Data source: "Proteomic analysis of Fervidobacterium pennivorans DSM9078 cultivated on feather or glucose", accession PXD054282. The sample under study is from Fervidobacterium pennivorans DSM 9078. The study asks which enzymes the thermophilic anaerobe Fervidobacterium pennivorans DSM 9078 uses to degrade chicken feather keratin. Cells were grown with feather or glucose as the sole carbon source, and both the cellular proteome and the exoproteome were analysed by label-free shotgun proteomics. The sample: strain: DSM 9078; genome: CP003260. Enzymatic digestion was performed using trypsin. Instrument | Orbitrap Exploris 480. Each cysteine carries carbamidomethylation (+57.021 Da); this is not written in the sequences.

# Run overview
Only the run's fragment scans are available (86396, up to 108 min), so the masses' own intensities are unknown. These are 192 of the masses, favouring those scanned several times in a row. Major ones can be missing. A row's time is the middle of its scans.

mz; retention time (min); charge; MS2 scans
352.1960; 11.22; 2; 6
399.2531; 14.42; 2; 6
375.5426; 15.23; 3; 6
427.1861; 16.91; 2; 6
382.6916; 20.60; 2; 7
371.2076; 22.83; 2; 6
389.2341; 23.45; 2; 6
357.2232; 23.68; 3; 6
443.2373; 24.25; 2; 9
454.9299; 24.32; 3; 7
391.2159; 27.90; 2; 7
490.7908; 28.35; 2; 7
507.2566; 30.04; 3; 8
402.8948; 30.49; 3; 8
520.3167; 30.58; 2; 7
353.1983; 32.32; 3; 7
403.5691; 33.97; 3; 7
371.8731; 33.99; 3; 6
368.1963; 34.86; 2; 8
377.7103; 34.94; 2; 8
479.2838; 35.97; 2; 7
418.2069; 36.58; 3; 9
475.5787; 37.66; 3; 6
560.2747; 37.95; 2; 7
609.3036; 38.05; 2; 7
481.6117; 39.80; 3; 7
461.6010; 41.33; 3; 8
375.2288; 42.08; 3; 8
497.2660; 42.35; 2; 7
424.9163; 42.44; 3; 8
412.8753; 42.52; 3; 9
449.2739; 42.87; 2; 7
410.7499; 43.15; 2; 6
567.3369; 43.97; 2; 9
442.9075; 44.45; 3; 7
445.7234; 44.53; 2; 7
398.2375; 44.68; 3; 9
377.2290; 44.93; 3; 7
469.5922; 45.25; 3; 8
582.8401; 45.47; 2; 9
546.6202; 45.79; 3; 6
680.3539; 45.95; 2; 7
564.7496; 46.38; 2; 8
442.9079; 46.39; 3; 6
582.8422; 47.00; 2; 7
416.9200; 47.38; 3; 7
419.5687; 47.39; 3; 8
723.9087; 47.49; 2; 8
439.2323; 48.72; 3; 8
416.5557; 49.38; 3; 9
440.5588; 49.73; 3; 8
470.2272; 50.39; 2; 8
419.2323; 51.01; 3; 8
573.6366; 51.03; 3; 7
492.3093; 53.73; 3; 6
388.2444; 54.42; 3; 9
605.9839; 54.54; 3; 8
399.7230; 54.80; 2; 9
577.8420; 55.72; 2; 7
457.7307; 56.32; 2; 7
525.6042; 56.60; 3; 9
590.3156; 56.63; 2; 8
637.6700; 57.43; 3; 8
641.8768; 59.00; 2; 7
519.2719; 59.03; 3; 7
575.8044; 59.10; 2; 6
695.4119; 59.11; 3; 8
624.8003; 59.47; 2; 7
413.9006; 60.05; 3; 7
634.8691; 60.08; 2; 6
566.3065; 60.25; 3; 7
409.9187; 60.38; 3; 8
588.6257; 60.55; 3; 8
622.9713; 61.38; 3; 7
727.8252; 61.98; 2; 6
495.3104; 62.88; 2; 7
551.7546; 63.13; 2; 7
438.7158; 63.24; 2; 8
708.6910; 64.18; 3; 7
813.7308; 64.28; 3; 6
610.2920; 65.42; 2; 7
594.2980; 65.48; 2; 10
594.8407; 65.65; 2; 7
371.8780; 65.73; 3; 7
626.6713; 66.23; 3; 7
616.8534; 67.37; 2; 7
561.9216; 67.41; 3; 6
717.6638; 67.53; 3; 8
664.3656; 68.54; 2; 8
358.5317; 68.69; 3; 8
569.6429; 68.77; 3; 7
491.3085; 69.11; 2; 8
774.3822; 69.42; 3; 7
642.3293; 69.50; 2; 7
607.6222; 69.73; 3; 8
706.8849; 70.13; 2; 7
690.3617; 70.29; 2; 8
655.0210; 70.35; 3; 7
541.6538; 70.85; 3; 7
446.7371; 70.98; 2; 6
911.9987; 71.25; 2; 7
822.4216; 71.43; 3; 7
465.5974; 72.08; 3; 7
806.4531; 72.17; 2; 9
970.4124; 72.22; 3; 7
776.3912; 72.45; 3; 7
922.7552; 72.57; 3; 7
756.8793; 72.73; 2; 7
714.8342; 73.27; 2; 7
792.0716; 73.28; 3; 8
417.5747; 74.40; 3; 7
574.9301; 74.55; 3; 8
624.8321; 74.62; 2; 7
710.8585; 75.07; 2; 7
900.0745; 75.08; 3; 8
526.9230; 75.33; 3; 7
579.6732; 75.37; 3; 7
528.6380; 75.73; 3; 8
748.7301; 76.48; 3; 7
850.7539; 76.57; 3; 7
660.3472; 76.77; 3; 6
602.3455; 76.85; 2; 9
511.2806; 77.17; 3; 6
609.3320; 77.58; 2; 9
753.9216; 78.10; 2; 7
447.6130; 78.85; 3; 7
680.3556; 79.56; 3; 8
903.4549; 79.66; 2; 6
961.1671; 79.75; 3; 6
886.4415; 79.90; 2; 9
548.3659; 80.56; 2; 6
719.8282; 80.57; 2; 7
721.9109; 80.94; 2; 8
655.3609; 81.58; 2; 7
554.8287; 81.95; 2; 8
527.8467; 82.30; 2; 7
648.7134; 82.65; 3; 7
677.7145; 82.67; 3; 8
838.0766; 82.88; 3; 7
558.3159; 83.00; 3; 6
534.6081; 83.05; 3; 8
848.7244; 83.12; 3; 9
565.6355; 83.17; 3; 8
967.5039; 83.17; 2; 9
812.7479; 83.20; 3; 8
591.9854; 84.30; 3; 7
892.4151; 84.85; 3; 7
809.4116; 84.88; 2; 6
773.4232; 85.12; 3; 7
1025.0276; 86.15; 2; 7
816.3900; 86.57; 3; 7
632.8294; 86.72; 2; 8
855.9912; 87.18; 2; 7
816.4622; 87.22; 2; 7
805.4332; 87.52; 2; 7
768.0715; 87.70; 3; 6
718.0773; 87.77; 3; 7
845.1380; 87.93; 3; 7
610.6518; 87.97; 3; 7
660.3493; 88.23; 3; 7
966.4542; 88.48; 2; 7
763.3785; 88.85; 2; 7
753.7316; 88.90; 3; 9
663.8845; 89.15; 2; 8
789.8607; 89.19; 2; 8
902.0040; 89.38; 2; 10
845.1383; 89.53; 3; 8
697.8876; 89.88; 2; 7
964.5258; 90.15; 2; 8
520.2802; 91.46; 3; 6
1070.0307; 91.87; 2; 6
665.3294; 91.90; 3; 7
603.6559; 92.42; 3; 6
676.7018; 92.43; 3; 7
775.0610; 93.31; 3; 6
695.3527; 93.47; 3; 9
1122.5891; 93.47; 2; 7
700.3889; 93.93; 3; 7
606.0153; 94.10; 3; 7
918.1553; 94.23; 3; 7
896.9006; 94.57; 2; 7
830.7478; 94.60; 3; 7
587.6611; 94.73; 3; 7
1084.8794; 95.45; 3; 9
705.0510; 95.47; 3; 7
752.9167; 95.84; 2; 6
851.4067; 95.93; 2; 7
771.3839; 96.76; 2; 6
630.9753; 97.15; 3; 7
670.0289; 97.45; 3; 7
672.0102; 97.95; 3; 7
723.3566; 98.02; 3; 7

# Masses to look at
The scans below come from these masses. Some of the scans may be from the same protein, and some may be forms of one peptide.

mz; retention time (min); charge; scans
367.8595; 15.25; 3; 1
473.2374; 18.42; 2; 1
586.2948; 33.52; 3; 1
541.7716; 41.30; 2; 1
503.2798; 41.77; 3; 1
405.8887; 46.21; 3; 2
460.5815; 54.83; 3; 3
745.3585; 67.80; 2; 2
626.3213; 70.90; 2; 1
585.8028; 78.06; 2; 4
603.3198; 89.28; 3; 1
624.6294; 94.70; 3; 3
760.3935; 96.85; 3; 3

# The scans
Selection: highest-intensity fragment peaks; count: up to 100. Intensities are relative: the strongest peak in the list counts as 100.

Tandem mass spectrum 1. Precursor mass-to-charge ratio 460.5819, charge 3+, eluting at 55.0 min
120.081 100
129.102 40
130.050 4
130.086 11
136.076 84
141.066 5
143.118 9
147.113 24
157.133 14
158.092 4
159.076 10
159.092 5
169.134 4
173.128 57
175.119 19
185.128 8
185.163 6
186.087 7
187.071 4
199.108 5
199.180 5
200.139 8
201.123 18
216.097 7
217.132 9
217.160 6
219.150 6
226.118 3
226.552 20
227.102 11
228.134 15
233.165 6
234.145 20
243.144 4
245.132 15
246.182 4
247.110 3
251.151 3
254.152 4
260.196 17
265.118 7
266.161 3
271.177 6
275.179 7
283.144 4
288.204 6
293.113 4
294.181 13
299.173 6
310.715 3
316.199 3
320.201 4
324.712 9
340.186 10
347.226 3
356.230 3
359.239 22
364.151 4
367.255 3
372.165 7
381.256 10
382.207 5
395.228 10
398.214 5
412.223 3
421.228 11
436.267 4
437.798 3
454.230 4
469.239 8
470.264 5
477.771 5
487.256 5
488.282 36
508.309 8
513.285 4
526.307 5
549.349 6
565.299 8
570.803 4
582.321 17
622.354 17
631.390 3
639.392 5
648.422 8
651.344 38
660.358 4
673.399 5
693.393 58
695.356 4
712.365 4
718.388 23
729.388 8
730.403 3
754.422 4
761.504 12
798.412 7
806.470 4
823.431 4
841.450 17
Peak annotations: y1 = 175.119, y2 = 288.204, y3 = 359.239, y4 = 488.282, y5 = 651.344, y6 = 798.412, b2 = 243.144, b4 = 469.239, b5 = 582.321, b6 = 729.388, y1-NH3 = 158.092, y2-NH3 = 271.177, b2-NH3 = 226.118, b5-NH3 = 565.299, b6-NH3 = 712.365, internal PEL = 340.186, internal YEA = 364.151, internal NPEL = 454.230, internal PELF = 487.256, immonium F = 120.081, immonium Y = 136.076
Suggested sequence: KNPELFYEAIR 0.50; else KNPELFYEALR 0.50
From: Serine--tRNA ligase (serS, H9U9M1)
Further peaks fit a co-eluting peptide: GGIANLTFK [z=2] - y1 = 147.113, b3 = 228.134, y2 = 294.181, b4 = 299.173, y3 = 395.228, y4 = 508.309, y5 = 622.354, y6 = 693.393, y7 = 806.470

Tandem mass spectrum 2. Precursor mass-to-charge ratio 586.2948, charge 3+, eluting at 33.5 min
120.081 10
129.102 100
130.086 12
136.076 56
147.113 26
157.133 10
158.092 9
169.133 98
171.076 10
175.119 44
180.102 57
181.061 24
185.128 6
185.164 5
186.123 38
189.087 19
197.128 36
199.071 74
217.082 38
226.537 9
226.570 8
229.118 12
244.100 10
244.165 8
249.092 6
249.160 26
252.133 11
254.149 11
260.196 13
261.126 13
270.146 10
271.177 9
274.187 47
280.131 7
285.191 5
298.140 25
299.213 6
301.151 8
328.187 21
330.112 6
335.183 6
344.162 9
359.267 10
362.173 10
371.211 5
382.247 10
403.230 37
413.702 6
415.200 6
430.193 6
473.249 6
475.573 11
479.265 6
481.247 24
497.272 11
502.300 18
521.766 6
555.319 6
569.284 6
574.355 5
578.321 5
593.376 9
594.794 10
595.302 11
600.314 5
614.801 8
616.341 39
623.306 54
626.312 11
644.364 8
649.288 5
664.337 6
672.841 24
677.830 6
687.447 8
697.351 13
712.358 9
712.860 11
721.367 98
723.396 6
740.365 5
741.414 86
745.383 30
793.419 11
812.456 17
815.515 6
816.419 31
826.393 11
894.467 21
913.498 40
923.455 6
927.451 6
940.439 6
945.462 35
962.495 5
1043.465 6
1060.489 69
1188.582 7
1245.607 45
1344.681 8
Peak annotations: y1 = 175.119, y2 = 274.187, y3 = 403.230, y4 = 502.300, y5 = 616.341, y6 = 745.383, y7 = 816.419, y8 = 945.462, y9 = 1060.489, y10 = 1188.582, y10 2+ = 594.794, y11 = 1245.607, y11 2+ = 623.306, y12 = 1344.681, y12 2+ = 672.841, y13 2+ = 721.367, y13 3+ = 481.247, b2 = 217.082, b13 2+ = 677.830, y1-NH3 = 158.092, y8-H2O = 927.451, y9-NH3 = 1043.465, y13-H2O 2+ = 712.358, y13-NH3 2+ = 712.860, b2-H2O = 199.071, b3-H2O = 298.140, a2 = 189.087, internal VP-CO = 169.133, internal GK = 186.123, internal VP = 197.128, internal VE = 229.118, internal PVG = 254.149, internal VGK = 285.191, internal GKD = 301.151, internal VEV = 328.187, internal PVGK = 382.247, internal GKDE = 430.193, internal PVGKD = 497.272, internal PVGKDE = 626.312
Suggested sequence: ESVPVGKDEAENVEVR 0.99
From: Serine--tRNA ligase (serS, H9U9M1)

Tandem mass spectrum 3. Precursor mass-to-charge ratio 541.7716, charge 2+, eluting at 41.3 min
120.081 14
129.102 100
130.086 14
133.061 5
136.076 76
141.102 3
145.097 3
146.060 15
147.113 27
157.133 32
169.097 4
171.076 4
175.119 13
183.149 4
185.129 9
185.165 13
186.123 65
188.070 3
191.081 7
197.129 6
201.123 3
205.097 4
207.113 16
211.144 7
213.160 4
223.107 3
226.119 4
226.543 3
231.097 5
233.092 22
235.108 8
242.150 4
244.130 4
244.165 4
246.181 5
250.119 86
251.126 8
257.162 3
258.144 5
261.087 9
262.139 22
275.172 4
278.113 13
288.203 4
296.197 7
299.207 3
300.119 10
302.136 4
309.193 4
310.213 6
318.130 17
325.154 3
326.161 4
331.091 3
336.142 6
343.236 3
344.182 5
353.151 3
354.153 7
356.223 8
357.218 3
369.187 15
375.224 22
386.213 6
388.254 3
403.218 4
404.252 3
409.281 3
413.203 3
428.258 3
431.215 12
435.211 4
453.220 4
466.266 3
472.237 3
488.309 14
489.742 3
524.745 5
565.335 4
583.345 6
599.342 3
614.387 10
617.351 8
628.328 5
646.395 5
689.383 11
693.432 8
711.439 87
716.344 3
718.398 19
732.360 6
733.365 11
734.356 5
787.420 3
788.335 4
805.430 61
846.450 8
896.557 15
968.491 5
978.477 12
Peak annotations: y1 = 147.113, y2 = 262.139, y3 = 375.224, y4 = 488.309, y5 = 617.351, y6 = 718.398, y7 = 805.430, y7 2+ = 403.218, y8 = 968.491, b2 = 278.113, y1-H2O = 129.102, y1-NH3 = 130.086, y2-H2O = 244.130, y5-H2O = 599.342, y7-H2O = 787.420, b2-NH3 = 261.087, a2 = 250.119, internal STE-H2O = 300.119, internal STE = 318.130, internal TEI = 344.182, internal STEI = 431.215, immonium Y = 136.076
Suggested sequence: NYSTEILDK 0.99
From: Serine--tRNA ligase (serS, H9U9M1)

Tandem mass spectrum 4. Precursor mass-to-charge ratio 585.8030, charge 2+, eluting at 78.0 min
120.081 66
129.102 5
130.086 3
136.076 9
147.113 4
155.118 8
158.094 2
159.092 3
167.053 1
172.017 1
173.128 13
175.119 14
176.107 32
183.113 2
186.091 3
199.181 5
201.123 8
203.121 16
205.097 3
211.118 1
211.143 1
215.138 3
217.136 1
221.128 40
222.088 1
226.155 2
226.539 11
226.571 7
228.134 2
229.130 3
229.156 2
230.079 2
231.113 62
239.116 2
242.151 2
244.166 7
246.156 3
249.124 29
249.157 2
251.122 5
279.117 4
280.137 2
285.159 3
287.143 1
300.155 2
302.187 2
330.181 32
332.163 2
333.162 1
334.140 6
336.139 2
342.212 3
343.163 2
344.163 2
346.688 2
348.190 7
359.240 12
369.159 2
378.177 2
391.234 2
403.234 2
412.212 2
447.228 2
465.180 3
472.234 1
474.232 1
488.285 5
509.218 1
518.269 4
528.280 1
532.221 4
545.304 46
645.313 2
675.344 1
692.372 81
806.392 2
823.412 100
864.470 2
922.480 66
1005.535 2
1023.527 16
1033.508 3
Peak annotations: y1 = 175.119, y2 = 246.156, y3 = 359.240, y4 = 488.285, y5 = 545.304, y6 = 692.372, y6 2+ = 346.688, y7 = 823.412, y7 2+ = 412.212, y8 = 922.480, y9 = 1023.527, b2 = 249.124, b3 = 348.190, y1-NH3 = 158.094, y2-NH3 = 229.130, y3-NH3 = 342.212, y5-NH3 = 528.280, y6-NH3 = 675.344, y7-NH3 = 806.392, b2-H2O = 231.113, b3-H2O = 330.181, a2 = 221.128, internal TV-CO = 173.128, internal TV-H2O = 183.113, internal TV = 201.123, internal FG = 205.097, internal MF-CO = 251.122, internal MF = 279.117, internal GEI = 300.155, internal TVM = 332.163, internal FGE = 334.140, internal MFG = 336.139, internal MFGE = 465.180, immonium F = 120.081
Suggested sequence: FTVMFGEIAR 0.99
From: Serine--tRNA ligase (serS, H9U9M1)

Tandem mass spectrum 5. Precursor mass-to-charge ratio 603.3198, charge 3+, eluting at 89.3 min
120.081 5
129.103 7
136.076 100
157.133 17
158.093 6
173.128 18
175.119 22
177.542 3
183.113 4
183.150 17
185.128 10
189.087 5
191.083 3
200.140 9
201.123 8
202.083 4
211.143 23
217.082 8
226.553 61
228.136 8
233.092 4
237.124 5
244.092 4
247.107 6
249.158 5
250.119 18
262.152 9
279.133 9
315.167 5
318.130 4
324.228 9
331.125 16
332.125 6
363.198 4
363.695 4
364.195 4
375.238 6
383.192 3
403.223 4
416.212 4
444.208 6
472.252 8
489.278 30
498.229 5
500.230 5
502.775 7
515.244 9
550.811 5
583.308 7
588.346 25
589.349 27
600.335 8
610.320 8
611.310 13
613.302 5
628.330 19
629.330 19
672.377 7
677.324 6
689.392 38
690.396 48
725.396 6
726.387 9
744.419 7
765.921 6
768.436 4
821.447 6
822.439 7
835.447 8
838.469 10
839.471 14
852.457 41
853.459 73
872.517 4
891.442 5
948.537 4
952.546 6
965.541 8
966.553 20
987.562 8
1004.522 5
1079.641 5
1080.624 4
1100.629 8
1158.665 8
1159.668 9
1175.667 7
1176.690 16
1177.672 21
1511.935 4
Against scan 3, this peptide measures about 725.41 Da heavier. Shifted by that mass, divided by the ion's charge: scan 3's y1 to 872.517 (y7 here), y2 to 987.562 (y8 here), y3 to 1100.629 (y9 here), y7 2+ to 765.921 (y13 2+ here).
Peak annotations: y1 = 175.119, y3 = 403.223, y6 = 744.419, y7 = 872.517, y8 = 987.562, y9 = 1100.629, y9 2+ = 550.811, y13 2+ = 765.921, y1-NH3 = 158.093, y4-NH3 = 515.244, a2 = 250.119, immonium Y = 136.076
Suggested sequence: NYSTEILDKIVELDR 0.70
From: Serine--tRNA ligase (serS, H9U9M1), if the peptide is right

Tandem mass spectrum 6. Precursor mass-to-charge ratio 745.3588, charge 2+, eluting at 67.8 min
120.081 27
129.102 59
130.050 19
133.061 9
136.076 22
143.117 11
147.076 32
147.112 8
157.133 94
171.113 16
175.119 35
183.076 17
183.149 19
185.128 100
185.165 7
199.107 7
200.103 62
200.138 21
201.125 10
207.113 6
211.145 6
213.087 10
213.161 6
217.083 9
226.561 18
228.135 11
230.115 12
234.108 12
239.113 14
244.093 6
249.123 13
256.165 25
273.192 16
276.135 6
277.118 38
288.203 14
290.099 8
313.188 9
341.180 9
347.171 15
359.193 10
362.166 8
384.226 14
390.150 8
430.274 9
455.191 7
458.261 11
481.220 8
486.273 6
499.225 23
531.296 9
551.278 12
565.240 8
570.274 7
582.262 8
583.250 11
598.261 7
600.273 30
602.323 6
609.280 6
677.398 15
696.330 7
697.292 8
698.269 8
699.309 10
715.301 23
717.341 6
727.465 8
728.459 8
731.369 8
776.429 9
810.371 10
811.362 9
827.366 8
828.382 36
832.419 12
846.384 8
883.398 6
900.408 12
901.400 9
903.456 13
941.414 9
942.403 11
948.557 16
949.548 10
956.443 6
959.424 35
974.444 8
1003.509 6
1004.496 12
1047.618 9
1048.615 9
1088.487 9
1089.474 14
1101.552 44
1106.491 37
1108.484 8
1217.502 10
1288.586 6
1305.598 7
Peak annotations: y1 = 133.061, y3 = 362.166, y4 = 499.225, y5 = 600.273, y6 = 715.301, y7 = 828.382, y8 = 959.424, y9 = 1106.491, y11 = 1305.598, b2 = 185.128, b3 = 256.165, b4 = 384.226, b5 = 531.296, y2-NH3 = 244.093, y4-H2O = 481.220, y5-H2O = 582.262, y5-NH3 = 583.250, y6-H2O = 697.292, y6-NH3 = 698.269, y7-H2O = 810.371, y7-NH3 = 811.362, y8-H2O = 941.414, y8-NH3 = 942.403, y9-H2O = 1088.487, y9-NH3 = 1089.474, a2 = 157.133, internal LAQ = 313.188, internal AQF = 347.171, internal DTHT = 455.191, immonium F = 120.081
Suggested sequence: ALAQFMLDTHTQN 0.99
From: Serine--tRNA ligase (serS, H9U9M1)

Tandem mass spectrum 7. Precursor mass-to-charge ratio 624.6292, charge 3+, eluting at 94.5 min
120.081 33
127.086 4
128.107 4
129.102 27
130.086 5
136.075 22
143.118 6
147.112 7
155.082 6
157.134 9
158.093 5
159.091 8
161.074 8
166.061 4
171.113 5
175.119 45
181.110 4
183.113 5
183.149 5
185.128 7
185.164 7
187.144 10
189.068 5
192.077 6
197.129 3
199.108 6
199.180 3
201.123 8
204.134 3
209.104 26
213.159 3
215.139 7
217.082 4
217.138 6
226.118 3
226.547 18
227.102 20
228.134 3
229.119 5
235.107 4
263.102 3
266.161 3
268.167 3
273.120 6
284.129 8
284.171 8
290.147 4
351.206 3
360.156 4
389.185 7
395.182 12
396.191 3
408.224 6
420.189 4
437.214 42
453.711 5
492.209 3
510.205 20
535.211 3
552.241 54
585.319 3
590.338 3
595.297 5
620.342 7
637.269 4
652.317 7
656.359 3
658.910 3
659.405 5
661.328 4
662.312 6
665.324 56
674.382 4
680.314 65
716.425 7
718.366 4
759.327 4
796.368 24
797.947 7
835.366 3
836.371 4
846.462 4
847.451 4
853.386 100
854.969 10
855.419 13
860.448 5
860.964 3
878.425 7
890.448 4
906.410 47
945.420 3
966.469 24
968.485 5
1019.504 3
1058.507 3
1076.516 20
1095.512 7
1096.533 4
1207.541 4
Peak annotations: y1 = 175.119, y2 = 290.147, y3 = 437.214, y4 = 552.241, y5 = 665.324, y6 = 796.368, y7 = 853.386, y8 = 966.469, y9 = 1095.512, b2 = 209.104, b3 = 395.182, b4 = 510.205, b6 = 680.314, b7 2+ = 389.185, b8 = 906.410, b8 2+ = 453.711, b10 = 1076.516, y1-NH3 = 158.093, y2-NH3 = 273.120, y3-NH3 = 420.189, y4-NH3 = 535.211, b10-H2O = 1058.507, a2 = 181.110, a6 = 652.317, internal GP-CO = 127.086, internal LG-CO = 143.118, internal GP = 155.082, internal GM-CO = 161.074, internal LG = 171.113, internal GM = 189.068, internal PE-CO = 199.108, internal DL-CO = 201.123, internal PE = 227.102, internal DL = 229.119, internal DF-CO = 235.107, internal DF = 263.102, internal LGP = 268.167, internal MLD = 360.156, immonium F = 120.081, immonium W = 159.091
Suggested sequence: AHWDLGPELGMLDFDR 0.99
From: Serine--tRNA ligase (serS, H9U9M1)

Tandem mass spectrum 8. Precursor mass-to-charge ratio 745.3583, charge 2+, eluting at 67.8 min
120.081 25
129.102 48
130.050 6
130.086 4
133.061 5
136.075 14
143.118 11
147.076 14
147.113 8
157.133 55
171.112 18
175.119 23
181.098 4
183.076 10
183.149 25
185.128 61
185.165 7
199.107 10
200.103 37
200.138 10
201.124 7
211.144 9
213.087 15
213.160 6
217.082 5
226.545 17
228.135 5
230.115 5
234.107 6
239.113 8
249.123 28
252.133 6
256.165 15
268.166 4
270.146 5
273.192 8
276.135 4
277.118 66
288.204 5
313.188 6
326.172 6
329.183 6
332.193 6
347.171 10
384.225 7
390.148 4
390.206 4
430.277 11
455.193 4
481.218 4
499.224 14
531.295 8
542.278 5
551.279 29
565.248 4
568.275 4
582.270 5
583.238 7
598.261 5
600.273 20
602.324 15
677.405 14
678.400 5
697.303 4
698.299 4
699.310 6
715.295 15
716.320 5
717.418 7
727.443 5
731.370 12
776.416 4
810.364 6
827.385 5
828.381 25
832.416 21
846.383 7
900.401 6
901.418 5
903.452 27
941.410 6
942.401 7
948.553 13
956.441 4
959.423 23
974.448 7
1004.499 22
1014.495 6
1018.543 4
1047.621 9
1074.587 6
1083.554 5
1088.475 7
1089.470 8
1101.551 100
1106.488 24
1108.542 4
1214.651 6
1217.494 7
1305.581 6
Same precursor as scan 6 and at about the same time. Shared peaks include scan 6's y1, y4, y5, y6, y7, y8, y9 and y11.
Peak annotations: y1 = 133.061, y4 = 499.224, y5 = 600.273, y6 = 715.295, y7 = 828.381, y8 = 959.423, y9 = 1106.488, y11 = 1305.581, b2 = 185.128, b3 = 256.165, b4 = 384.225, b5 = 531.295, y4-H2O = 481.218, y5-H2O = 582.270, y5-NH3 = 583.238, y7-H2O = 810.364, y8-H2O = 941.410, y8-NH3 = 942.401, y9-H2O = 1088.475, y9-NH3 = 1089.470, a2 = 157.133, internal LAQ = 313.188, internal AQF = 347.171, immonium F = 120.081
Suggested sequence: ALAQFMLDTHTQN 0.95
From: Serine--tRNA ligase (serS, H9U9M1)

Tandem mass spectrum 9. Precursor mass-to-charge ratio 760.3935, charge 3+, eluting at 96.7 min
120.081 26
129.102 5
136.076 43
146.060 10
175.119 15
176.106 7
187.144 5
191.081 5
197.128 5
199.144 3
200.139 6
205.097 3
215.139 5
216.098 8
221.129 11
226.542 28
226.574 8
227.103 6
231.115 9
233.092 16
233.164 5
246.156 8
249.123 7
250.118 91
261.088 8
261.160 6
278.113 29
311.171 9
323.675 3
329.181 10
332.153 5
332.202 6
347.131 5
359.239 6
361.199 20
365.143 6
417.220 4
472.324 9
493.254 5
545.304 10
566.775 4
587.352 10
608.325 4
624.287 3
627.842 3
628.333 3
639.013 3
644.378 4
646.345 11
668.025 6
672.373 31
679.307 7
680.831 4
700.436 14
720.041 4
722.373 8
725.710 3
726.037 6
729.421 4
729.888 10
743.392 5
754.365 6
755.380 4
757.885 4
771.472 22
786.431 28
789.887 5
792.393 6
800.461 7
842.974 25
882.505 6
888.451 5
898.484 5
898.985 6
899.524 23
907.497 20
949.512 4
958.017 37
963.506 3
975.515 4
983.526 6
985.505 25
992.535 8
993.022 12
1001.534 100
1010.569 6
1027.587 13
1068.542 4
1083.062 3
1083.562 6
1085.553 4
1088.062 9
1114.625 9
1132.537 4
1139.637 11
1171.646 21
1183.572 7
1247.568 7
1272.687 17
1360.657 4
Peak annotations: y1 = 175.119, y2 = 361.199, y4 = 646.345, y4 2+ = 323.675, y9 2+ = 608.325, y10 2+ = 672.373, y11 2+ = 729.888, y12 2+ = 786.431, y13 2+ = 842.974, y14 2+ = 907.497, y15 2+ = 958.017, y15 3+ = 639.013, y16 2+ = 1001.534, y16 3+ = 668.025, y17 2+ = 1083.062, b2 = 278.113, b3 = 365.143, y4-H2O = 628.333, y14-H2O 2+ = 898.484, y14-NH3 2+ = 898.985, y15-NH3 2+ = 949.512, y16-H2O 2+ = 992.535, y16-NH3 2+ = 993.022, b2-NH3 = 261.088, b3-H2O = 347.131, a2 = 250.118, immonium Y = 136.076, y17 2+ M+1 = 1083.562
Suggested sequence: NYSTEILDKIVELDREWR 0.99
From: Serine--tRNA ligase (serS, H9U9M1)
Further peaks fit a co-eluting peptide: ITNLFLAFIDM[+15.9949]PEDVKGNAR [z=3] - b2 = 215.139, y2 = 246.156, b3 = 329.181, y4 = 417.220, y8 = 888.451, y9 = 985.505, y10 = 1132.537, y11 = 1247.568, y12 = 1360.657

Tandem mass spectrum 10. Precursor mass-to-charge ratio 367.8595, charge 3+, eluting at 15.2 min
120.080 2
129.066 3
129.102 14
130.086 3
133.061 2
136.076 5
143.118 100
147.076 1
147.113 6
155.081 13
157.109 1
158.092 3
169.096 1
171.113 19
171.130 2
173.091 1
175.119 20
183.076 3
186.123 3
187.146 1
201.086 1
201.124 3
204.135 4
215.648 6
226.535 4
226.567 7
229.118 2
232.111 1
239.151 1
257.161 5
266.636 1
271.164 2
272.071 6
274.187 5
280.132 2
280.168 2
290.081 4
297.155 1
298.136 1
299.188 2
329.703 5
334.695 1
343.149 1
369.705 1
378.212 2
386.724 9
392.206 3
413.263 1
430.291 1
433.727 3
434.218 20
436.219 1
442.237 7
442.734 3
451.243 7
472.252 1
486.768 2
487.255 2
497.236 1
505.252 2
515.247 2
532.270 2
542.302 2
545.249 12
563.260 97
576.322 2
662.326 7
Peak annotations: y1 = 175.119, y3 = 430.291, y3 2+ = 215.648, y4 2+ = 280.168, y5 2+ = 329.703, y6 2+ = 386.724, y7 2+ = 451.243, y8 2+ = 486.768, b2 = 201.086, y1-H2O = 157.109, y1-NH3 = 158.092, y3-NH3 = 413.263, y4-NH3 = 542.302, y4-H2O 2+ = 271.164, y6-NH3 2+ = 378.212, y7-H2O 2+ = 442.237, y7-NH3 2+ = 442.734, b2-H2O = 183.076, a2 = 173.091
Suggested sequence: EAENVEVRR 0.98
From: Serine--tRNA ligase (serS, H9U9M1)

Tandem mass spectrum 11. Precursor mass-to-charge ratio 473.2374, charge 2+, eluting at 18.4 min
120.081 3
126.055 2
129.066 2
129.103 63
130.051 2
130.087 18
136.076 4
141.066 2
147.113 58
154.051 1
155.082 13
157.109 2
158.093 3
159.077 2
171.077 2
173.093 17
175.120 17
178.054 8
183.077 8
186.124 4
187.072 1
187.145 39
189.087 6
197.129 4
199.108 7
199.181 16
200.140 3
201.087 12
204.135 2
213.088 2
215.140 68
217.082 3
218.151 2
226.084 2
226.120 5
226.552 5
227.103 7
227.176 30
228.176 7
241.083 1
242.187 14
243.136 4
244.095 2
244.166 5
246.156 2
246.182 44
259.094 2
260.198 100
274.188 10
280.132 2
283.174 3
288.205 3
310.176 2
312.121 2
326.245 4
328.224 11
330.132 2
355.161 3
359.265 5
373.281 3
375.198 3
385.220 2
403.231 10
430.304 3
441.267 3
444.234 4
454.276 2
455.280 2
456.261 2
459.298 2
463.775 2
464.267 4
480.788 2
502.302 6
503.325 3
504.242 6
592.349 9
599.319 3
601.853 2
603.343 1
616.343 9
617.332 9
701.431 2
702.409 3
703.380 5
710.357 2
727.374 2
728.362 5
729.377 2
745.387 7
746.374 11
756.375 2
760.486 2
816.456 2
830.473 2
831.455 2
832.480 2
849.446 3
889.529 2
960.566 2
Compared with scan 10, this peptide measures about 156.10 Da lighter. Shared peaks include scan 10's b2 and y1. Moved by the same mass: that scan's y3 to 274.188 (y2 here).
Peak annotations: y1 = 175.120, y2 = 274.188, y3 = 403.231, y4 = 502.302, y5 = 616.343, y6 = 745.387, b2 = 201.087, b3 = 330.132, y1-H2O = 157.109, y1-NH3 = 158.093, y3-H2O = 385.220, y5-NH3 = 599.319, y6-H2O = 727.374, y6-NH3 = 728.362, b2-H2O = 183.077, b3-H2O = 312.121, a2 = 173.093
Suggested sequence: EAENVEVR 0.90
From: Serine--tRNA ligase (serS, H9U9M1)

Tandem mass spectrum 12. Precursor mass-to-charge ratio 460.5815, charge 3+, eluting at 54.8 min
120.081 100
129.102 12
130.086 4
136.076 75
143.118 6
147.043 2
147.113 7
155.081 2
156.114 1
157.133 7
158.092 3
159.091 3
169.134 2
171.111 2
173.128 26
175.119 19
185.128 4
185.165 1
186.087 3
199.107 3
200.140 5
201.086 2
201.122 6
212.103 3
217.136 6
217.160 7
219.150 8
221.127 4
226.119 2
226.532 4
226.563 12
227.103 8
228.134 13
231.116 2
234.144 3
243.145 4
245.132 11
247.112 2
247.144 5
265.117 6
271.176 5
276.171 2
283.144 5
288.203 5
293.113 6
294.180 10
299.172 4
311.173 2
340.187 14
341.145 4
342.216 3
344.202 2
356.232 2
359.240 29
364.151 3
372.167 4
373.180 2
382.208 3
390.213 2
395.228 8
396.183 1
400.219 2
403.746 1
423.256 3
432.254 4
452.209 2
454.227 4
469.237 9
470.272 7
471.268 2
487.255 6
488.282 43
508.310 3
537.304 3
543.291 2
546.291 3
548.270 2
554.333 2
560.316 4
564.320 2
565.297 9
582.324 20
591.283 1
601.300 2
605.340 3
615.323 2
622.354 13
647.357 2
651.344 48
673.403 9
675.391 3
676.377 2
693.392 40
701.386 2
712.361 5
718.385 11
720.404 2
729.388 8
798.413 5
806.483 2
Peak annotations: y1 = 175.119, y2 = 288.203, y3 = 359.240, y4 = 488.282, y5 = 651.344, y6 = 798.413, b2 = 243.145, b4 = 469.237, b5 = 582.324, b6 = 729.388, y1-NH3 = 158.092, y2-NH3 = 271.176, y3-NH3 = 342.216, y4-H2O = 470.272, b2-NH3 = 226.119, b4-NH3 = 452.209, b5-NH3 = 565.297, b6-NH3 = 712.361, internal AI-CO = 157.133, internal AI = 185.128, internal PE-CO = 199.107, internal EA = 201.086, internal NP = 212.103, internal PE = 227.103, internal YE-CO = 265.117, internal YE = 293.113, internal PEL = 340.187, internal NPE = 341.145, internal YEA = 364.151, internal NPEL = 454.227, internal PELF = 487.255, immonium F = 120.081, immonium Y = 136.076
Suggested sequence: KNPELFYEAIR 0.50; else KNPELFYEALR 0.50
From: Serine--tRNA ligase (serS, H9U9M1)
Further peaks fit a co-eluting peptide: GGIANLTFK [z=2] - y1 = 147.113, b3 = 228.134, y2 = 294.180, b4 = 299.172, y3 = 395.228, y4 = 508.310, y5 = 622.354, y6 = 693.392

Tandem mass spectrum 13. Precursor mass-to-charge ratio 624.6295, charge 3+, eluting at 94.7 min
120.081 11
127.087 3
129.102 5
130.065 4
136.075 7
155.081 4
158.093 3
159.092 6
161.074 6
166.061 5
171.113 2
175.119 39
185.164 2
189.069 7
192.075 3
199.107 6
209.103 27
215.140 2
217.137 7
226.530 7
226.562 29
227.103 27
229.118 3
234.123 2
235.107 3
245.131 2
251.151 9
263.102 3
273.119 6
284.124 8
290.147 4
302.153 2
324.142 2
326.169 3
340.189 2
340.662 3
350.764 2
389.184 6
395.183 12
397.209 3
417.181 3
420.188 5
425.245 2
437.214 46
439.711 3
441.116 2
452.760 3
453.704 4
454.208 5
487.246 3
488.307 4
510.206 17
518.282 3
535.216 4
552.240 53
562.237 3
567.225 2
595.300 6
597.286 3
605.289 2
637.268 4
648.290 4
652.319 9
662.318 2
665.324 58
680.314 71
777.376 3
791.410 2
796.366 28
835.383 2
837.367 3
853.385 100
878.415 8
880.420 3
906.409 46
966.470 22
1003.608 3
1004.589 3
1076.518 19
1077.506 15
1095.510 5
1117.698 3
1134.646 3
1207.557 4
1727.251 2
Same precursor as scan 7 and at about the same time. Recurring here: that scan's y2, y3, y4, y5, y6, y7, y8 and y9.
Peak annotations: y1 = 175.119, y2 = 290.147, y3 = 437.214, y4 = 552.240, y5 = 665.324, y6 = 796.366, y7 = 853.385, y8 = 966.470, y9 = 1095.510, b2 = 209.103, b3 = 395.183, b4 = 510.206, b6 = 680.314, b6 2+ = 340.662, b7 2+ = 389.184, b8 = 906.409, b8 2+ = 453.704, b10 = 1076.518, b11 = 1207.557, y1-NH3 = 158.093, y2-NH3 = 273.119, y3-NH3 = 420.188, y4-NH3 = 535.216, y7-H2O = 835.383, y9-H2O = 1077.506, a6 = 652.319, a8 = 878.415, internal GP-CO = 127.087, internal GP = 155.081, internal GM-CO = 161.074, internal LG = 171.113, internal GM = 189.069, internal PE-CO = 199.107, internal ML-CO = 217.137, internal PE = 227.103, internal DL = 229.118, internal DF-CO = 235.107, internal ML = 245.131, internal DF = 263.102, internal GPE = 284.124, internal LGM = 302.153, internal HW = 324.142, internal PEL = 340.189, internal LGPE = 397.209, internal GMLD = 417.181, immonium F = 120.081, immonium W = 159.092
Suggested sequence: AHWDLGPELGMLDFDR 0.99
From: Serine--tRNA ligase (serS, H9U9M1)

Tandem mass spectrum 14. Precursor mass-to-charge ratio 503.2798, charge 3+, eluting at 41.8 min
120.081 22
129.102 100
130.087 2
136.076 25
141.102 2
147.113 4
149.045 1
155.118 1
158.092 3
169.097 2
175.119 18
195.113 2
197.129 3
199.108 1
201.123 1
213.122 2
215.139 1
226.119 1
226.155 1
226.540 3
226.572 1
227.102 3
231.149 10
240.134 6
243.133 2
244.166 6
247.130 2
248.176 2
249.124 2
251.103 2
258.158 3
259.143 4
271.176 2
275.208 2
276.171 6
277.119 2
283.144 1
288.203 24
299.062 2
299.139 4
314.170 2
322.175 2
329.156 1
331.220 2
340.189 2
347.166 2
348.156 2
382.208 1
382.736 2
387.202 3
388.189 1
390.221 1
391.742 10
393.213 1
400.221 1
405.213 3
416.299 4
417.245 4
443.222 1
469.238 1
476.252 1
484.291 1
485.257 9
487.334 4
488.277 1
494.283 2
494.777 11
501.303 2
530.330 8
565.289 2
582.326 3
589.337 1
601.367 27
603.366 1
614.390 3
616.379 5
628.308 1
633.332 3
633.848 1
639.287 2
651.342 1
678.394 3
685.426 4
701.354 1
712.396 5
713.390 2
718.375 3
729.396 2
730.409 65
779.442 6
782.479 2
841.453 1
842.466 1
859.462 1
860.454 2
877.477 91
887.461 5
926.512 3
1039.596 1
Peak annotations: y1 = 147.113, y3 = 416.299, y4 = 487.334, y5 = 616.379, y6 = 779.442, y6 2+ = 390.221, y7 = 926.512, y8 = 1039.596, b4 = 469.238, b5 = 582.326, b6 = 729.396, y1-H2O = 129.102, y1-NH3 = 130.087, b2-NH3 = 226.119, immonium F = 120.081, immonium Y = 136.076
Suggested sequence: KNPELFYEAIRK 0.45; else KNPELFYEALRK 0.45
From: Serine--tRNA ligase (serS, H9U9M1)

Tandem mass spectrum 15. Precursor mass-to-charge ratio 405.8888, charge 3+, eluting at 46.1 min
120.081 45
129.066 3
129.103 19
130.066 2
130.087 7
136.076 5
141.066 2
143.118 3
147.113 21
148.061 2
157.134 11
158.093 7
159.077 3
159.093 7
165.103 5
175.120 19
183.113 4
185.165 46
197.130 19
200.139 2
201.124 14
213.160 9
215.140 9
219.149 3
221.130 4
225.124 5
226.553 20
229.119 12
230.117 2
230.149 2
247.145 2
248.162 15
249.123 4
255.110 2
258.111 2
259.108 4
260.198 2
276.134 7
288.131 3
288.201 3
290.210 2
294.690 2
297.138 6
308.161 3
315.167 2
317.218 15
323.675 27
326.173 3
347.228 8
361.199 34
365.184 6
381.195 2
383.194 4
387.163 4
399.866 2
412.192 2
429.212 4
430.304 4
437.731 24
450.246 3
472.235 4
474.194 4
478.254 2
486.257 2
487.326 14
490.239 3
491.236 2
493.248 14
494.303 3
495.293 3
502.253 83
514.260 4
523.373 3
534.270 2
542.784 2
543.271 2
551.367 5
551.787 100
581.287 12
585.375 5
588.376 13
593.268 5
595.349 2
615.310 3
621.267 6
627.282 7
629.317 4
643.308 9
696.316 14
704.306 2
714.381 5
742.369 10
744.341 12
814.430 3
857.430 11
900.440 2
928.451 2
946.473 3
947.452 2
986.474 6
Compared with scan 9, this peptide measures about 1063.51 Da lighter. Recurring here: scan 9's y1, y2 and y4 2+.
Peak annotations: y1 = 175.120, y2 = 361.199, y3 = 490.239, y4 2+ = 323.675, y6 2+ = 437.731, y7 2+ = 502.253, y8 2+ = 551.787, b2 = 213.160, y1-NH3 = 158.093, y3-H2O = 472.235, y4-NH3 = 629.317, y5-NH3 = 744.341, y6-NH3 = 857.430, y7-NH3 = 986.474, y7-H2O 2+ = 493.248, y8-H2O 2+ = 542.784, y8-NH3 2+ = 543.271, a2 = 185.165, internal VE-CO = 201.124, internal VE = 229.119, internal ELDR = 514.260, immonium W = 159.093
Suggested sequence: IVELDREWR 0.99
From: Serine--tRNA ligase (serS, H9U9M1)

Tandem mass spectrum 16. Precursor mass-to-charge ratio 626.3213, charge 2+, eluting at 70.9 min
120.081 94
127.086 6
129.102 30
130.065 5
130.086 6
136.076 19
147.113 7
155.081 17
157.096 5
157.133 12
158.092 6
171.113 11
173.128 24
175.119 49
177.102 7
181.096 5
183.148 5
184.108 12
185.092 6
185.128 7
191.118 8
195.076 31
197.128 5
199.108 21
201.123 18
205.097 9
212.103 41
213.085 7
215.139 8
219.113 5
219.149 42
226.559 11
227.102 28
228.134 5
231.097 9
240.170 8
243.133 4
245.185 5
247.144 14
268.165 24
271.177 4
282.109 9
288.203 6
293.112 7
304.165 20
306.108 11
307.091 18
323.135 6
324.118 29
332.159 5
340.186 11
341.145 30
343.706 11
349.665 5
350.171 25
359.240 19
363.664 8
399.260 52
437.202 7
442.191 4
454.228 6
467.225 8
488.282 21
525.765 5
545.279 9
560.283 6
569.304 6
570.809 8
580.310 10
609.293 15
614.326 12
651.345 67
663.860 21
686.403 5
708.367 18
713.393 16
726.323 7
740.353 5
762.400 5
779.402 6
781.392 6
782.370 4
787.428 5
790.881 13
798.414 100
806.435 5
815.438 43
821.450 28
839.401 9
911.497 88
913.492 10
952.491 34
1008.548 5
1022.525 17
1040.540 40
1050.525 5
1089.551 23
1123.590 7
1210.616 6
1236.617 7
Peak annotations: y1 = 175.119, y2 = 288.203, y3 = 359.240, y4 = 488.282, y5 = 651.345, y6 = 798.414, y7 = 911.497, y8 = 1040.540, y9 2+ = 569.304, b2 = 212.103, b3 = 341.145, b4 = 454.228, y1-NH3 = 158.092, y2-NH3 = 271.177, y6-NH3 = 781.392, y8-H2O = 1022.525, b2-NH3 = 195.076, b3-H2O = 323.135, b3-NH3 = 324.118, b4-NH3 = 437.202, a2 = 184.108, internal AI-CO = 157.133, internal AI = 185.128, internal PE-CO = 199.108, internal EL-CO = 215.139, internal PE = 227.102, internal EL = 243.133, internal YE = 293.112, internal PEL = 340.186, immonium F = 120.081, immonium Y = 136.076
Suggested sequence: NPELFYEAIR 0.50; else NPELFYEALR 0.50
From: Serine--tRNA ligase (serS, H9U9M1)

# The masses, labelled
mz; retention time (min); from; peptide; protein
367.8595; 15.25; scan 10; EAENVEVRR; serS
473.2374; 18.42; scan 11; EAENVEVR; serS
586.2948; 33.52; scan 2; ESVPVGKDEAENVEVR; serS
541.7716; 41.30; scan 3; NYSTEILDK; serS
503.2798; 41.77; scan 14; KNPELFYEAIRK (I or L uncertain); serS
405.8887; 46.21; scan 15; IVELDREWR; serS
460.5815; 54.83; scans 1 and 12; KNPELFYEAIR (I or L uncertain); serS
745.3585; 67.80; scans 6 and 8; ALAQFMLDTHTQN; serS
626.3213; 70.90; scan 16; NPELFYEAIR (I or L uncertain); serS
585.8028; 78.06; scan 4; FTVMFGEIAR; serS
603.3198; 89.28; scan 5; NYSTEILDKIVELDR (uncertain); serS, if the peptide is right
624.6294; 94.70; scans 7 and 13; AHWDLGPELGMLDFDR; serS
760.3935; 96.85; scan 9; NYSTEILDKIVELDREWR; serS

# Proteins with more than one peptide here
- Scans 1, 2, 3, 4, 6, 7, 8, 9, 10, 11, 12, 13, 14, 15 and 16: 12 peptides of Serine--tRNA ligase (serS, H9U9M1). These scans cover residues 9-20, 22-39, 112-128, 141-156, 165-174 and 178-190 of its 426 residues. Scan 5 may belong here too.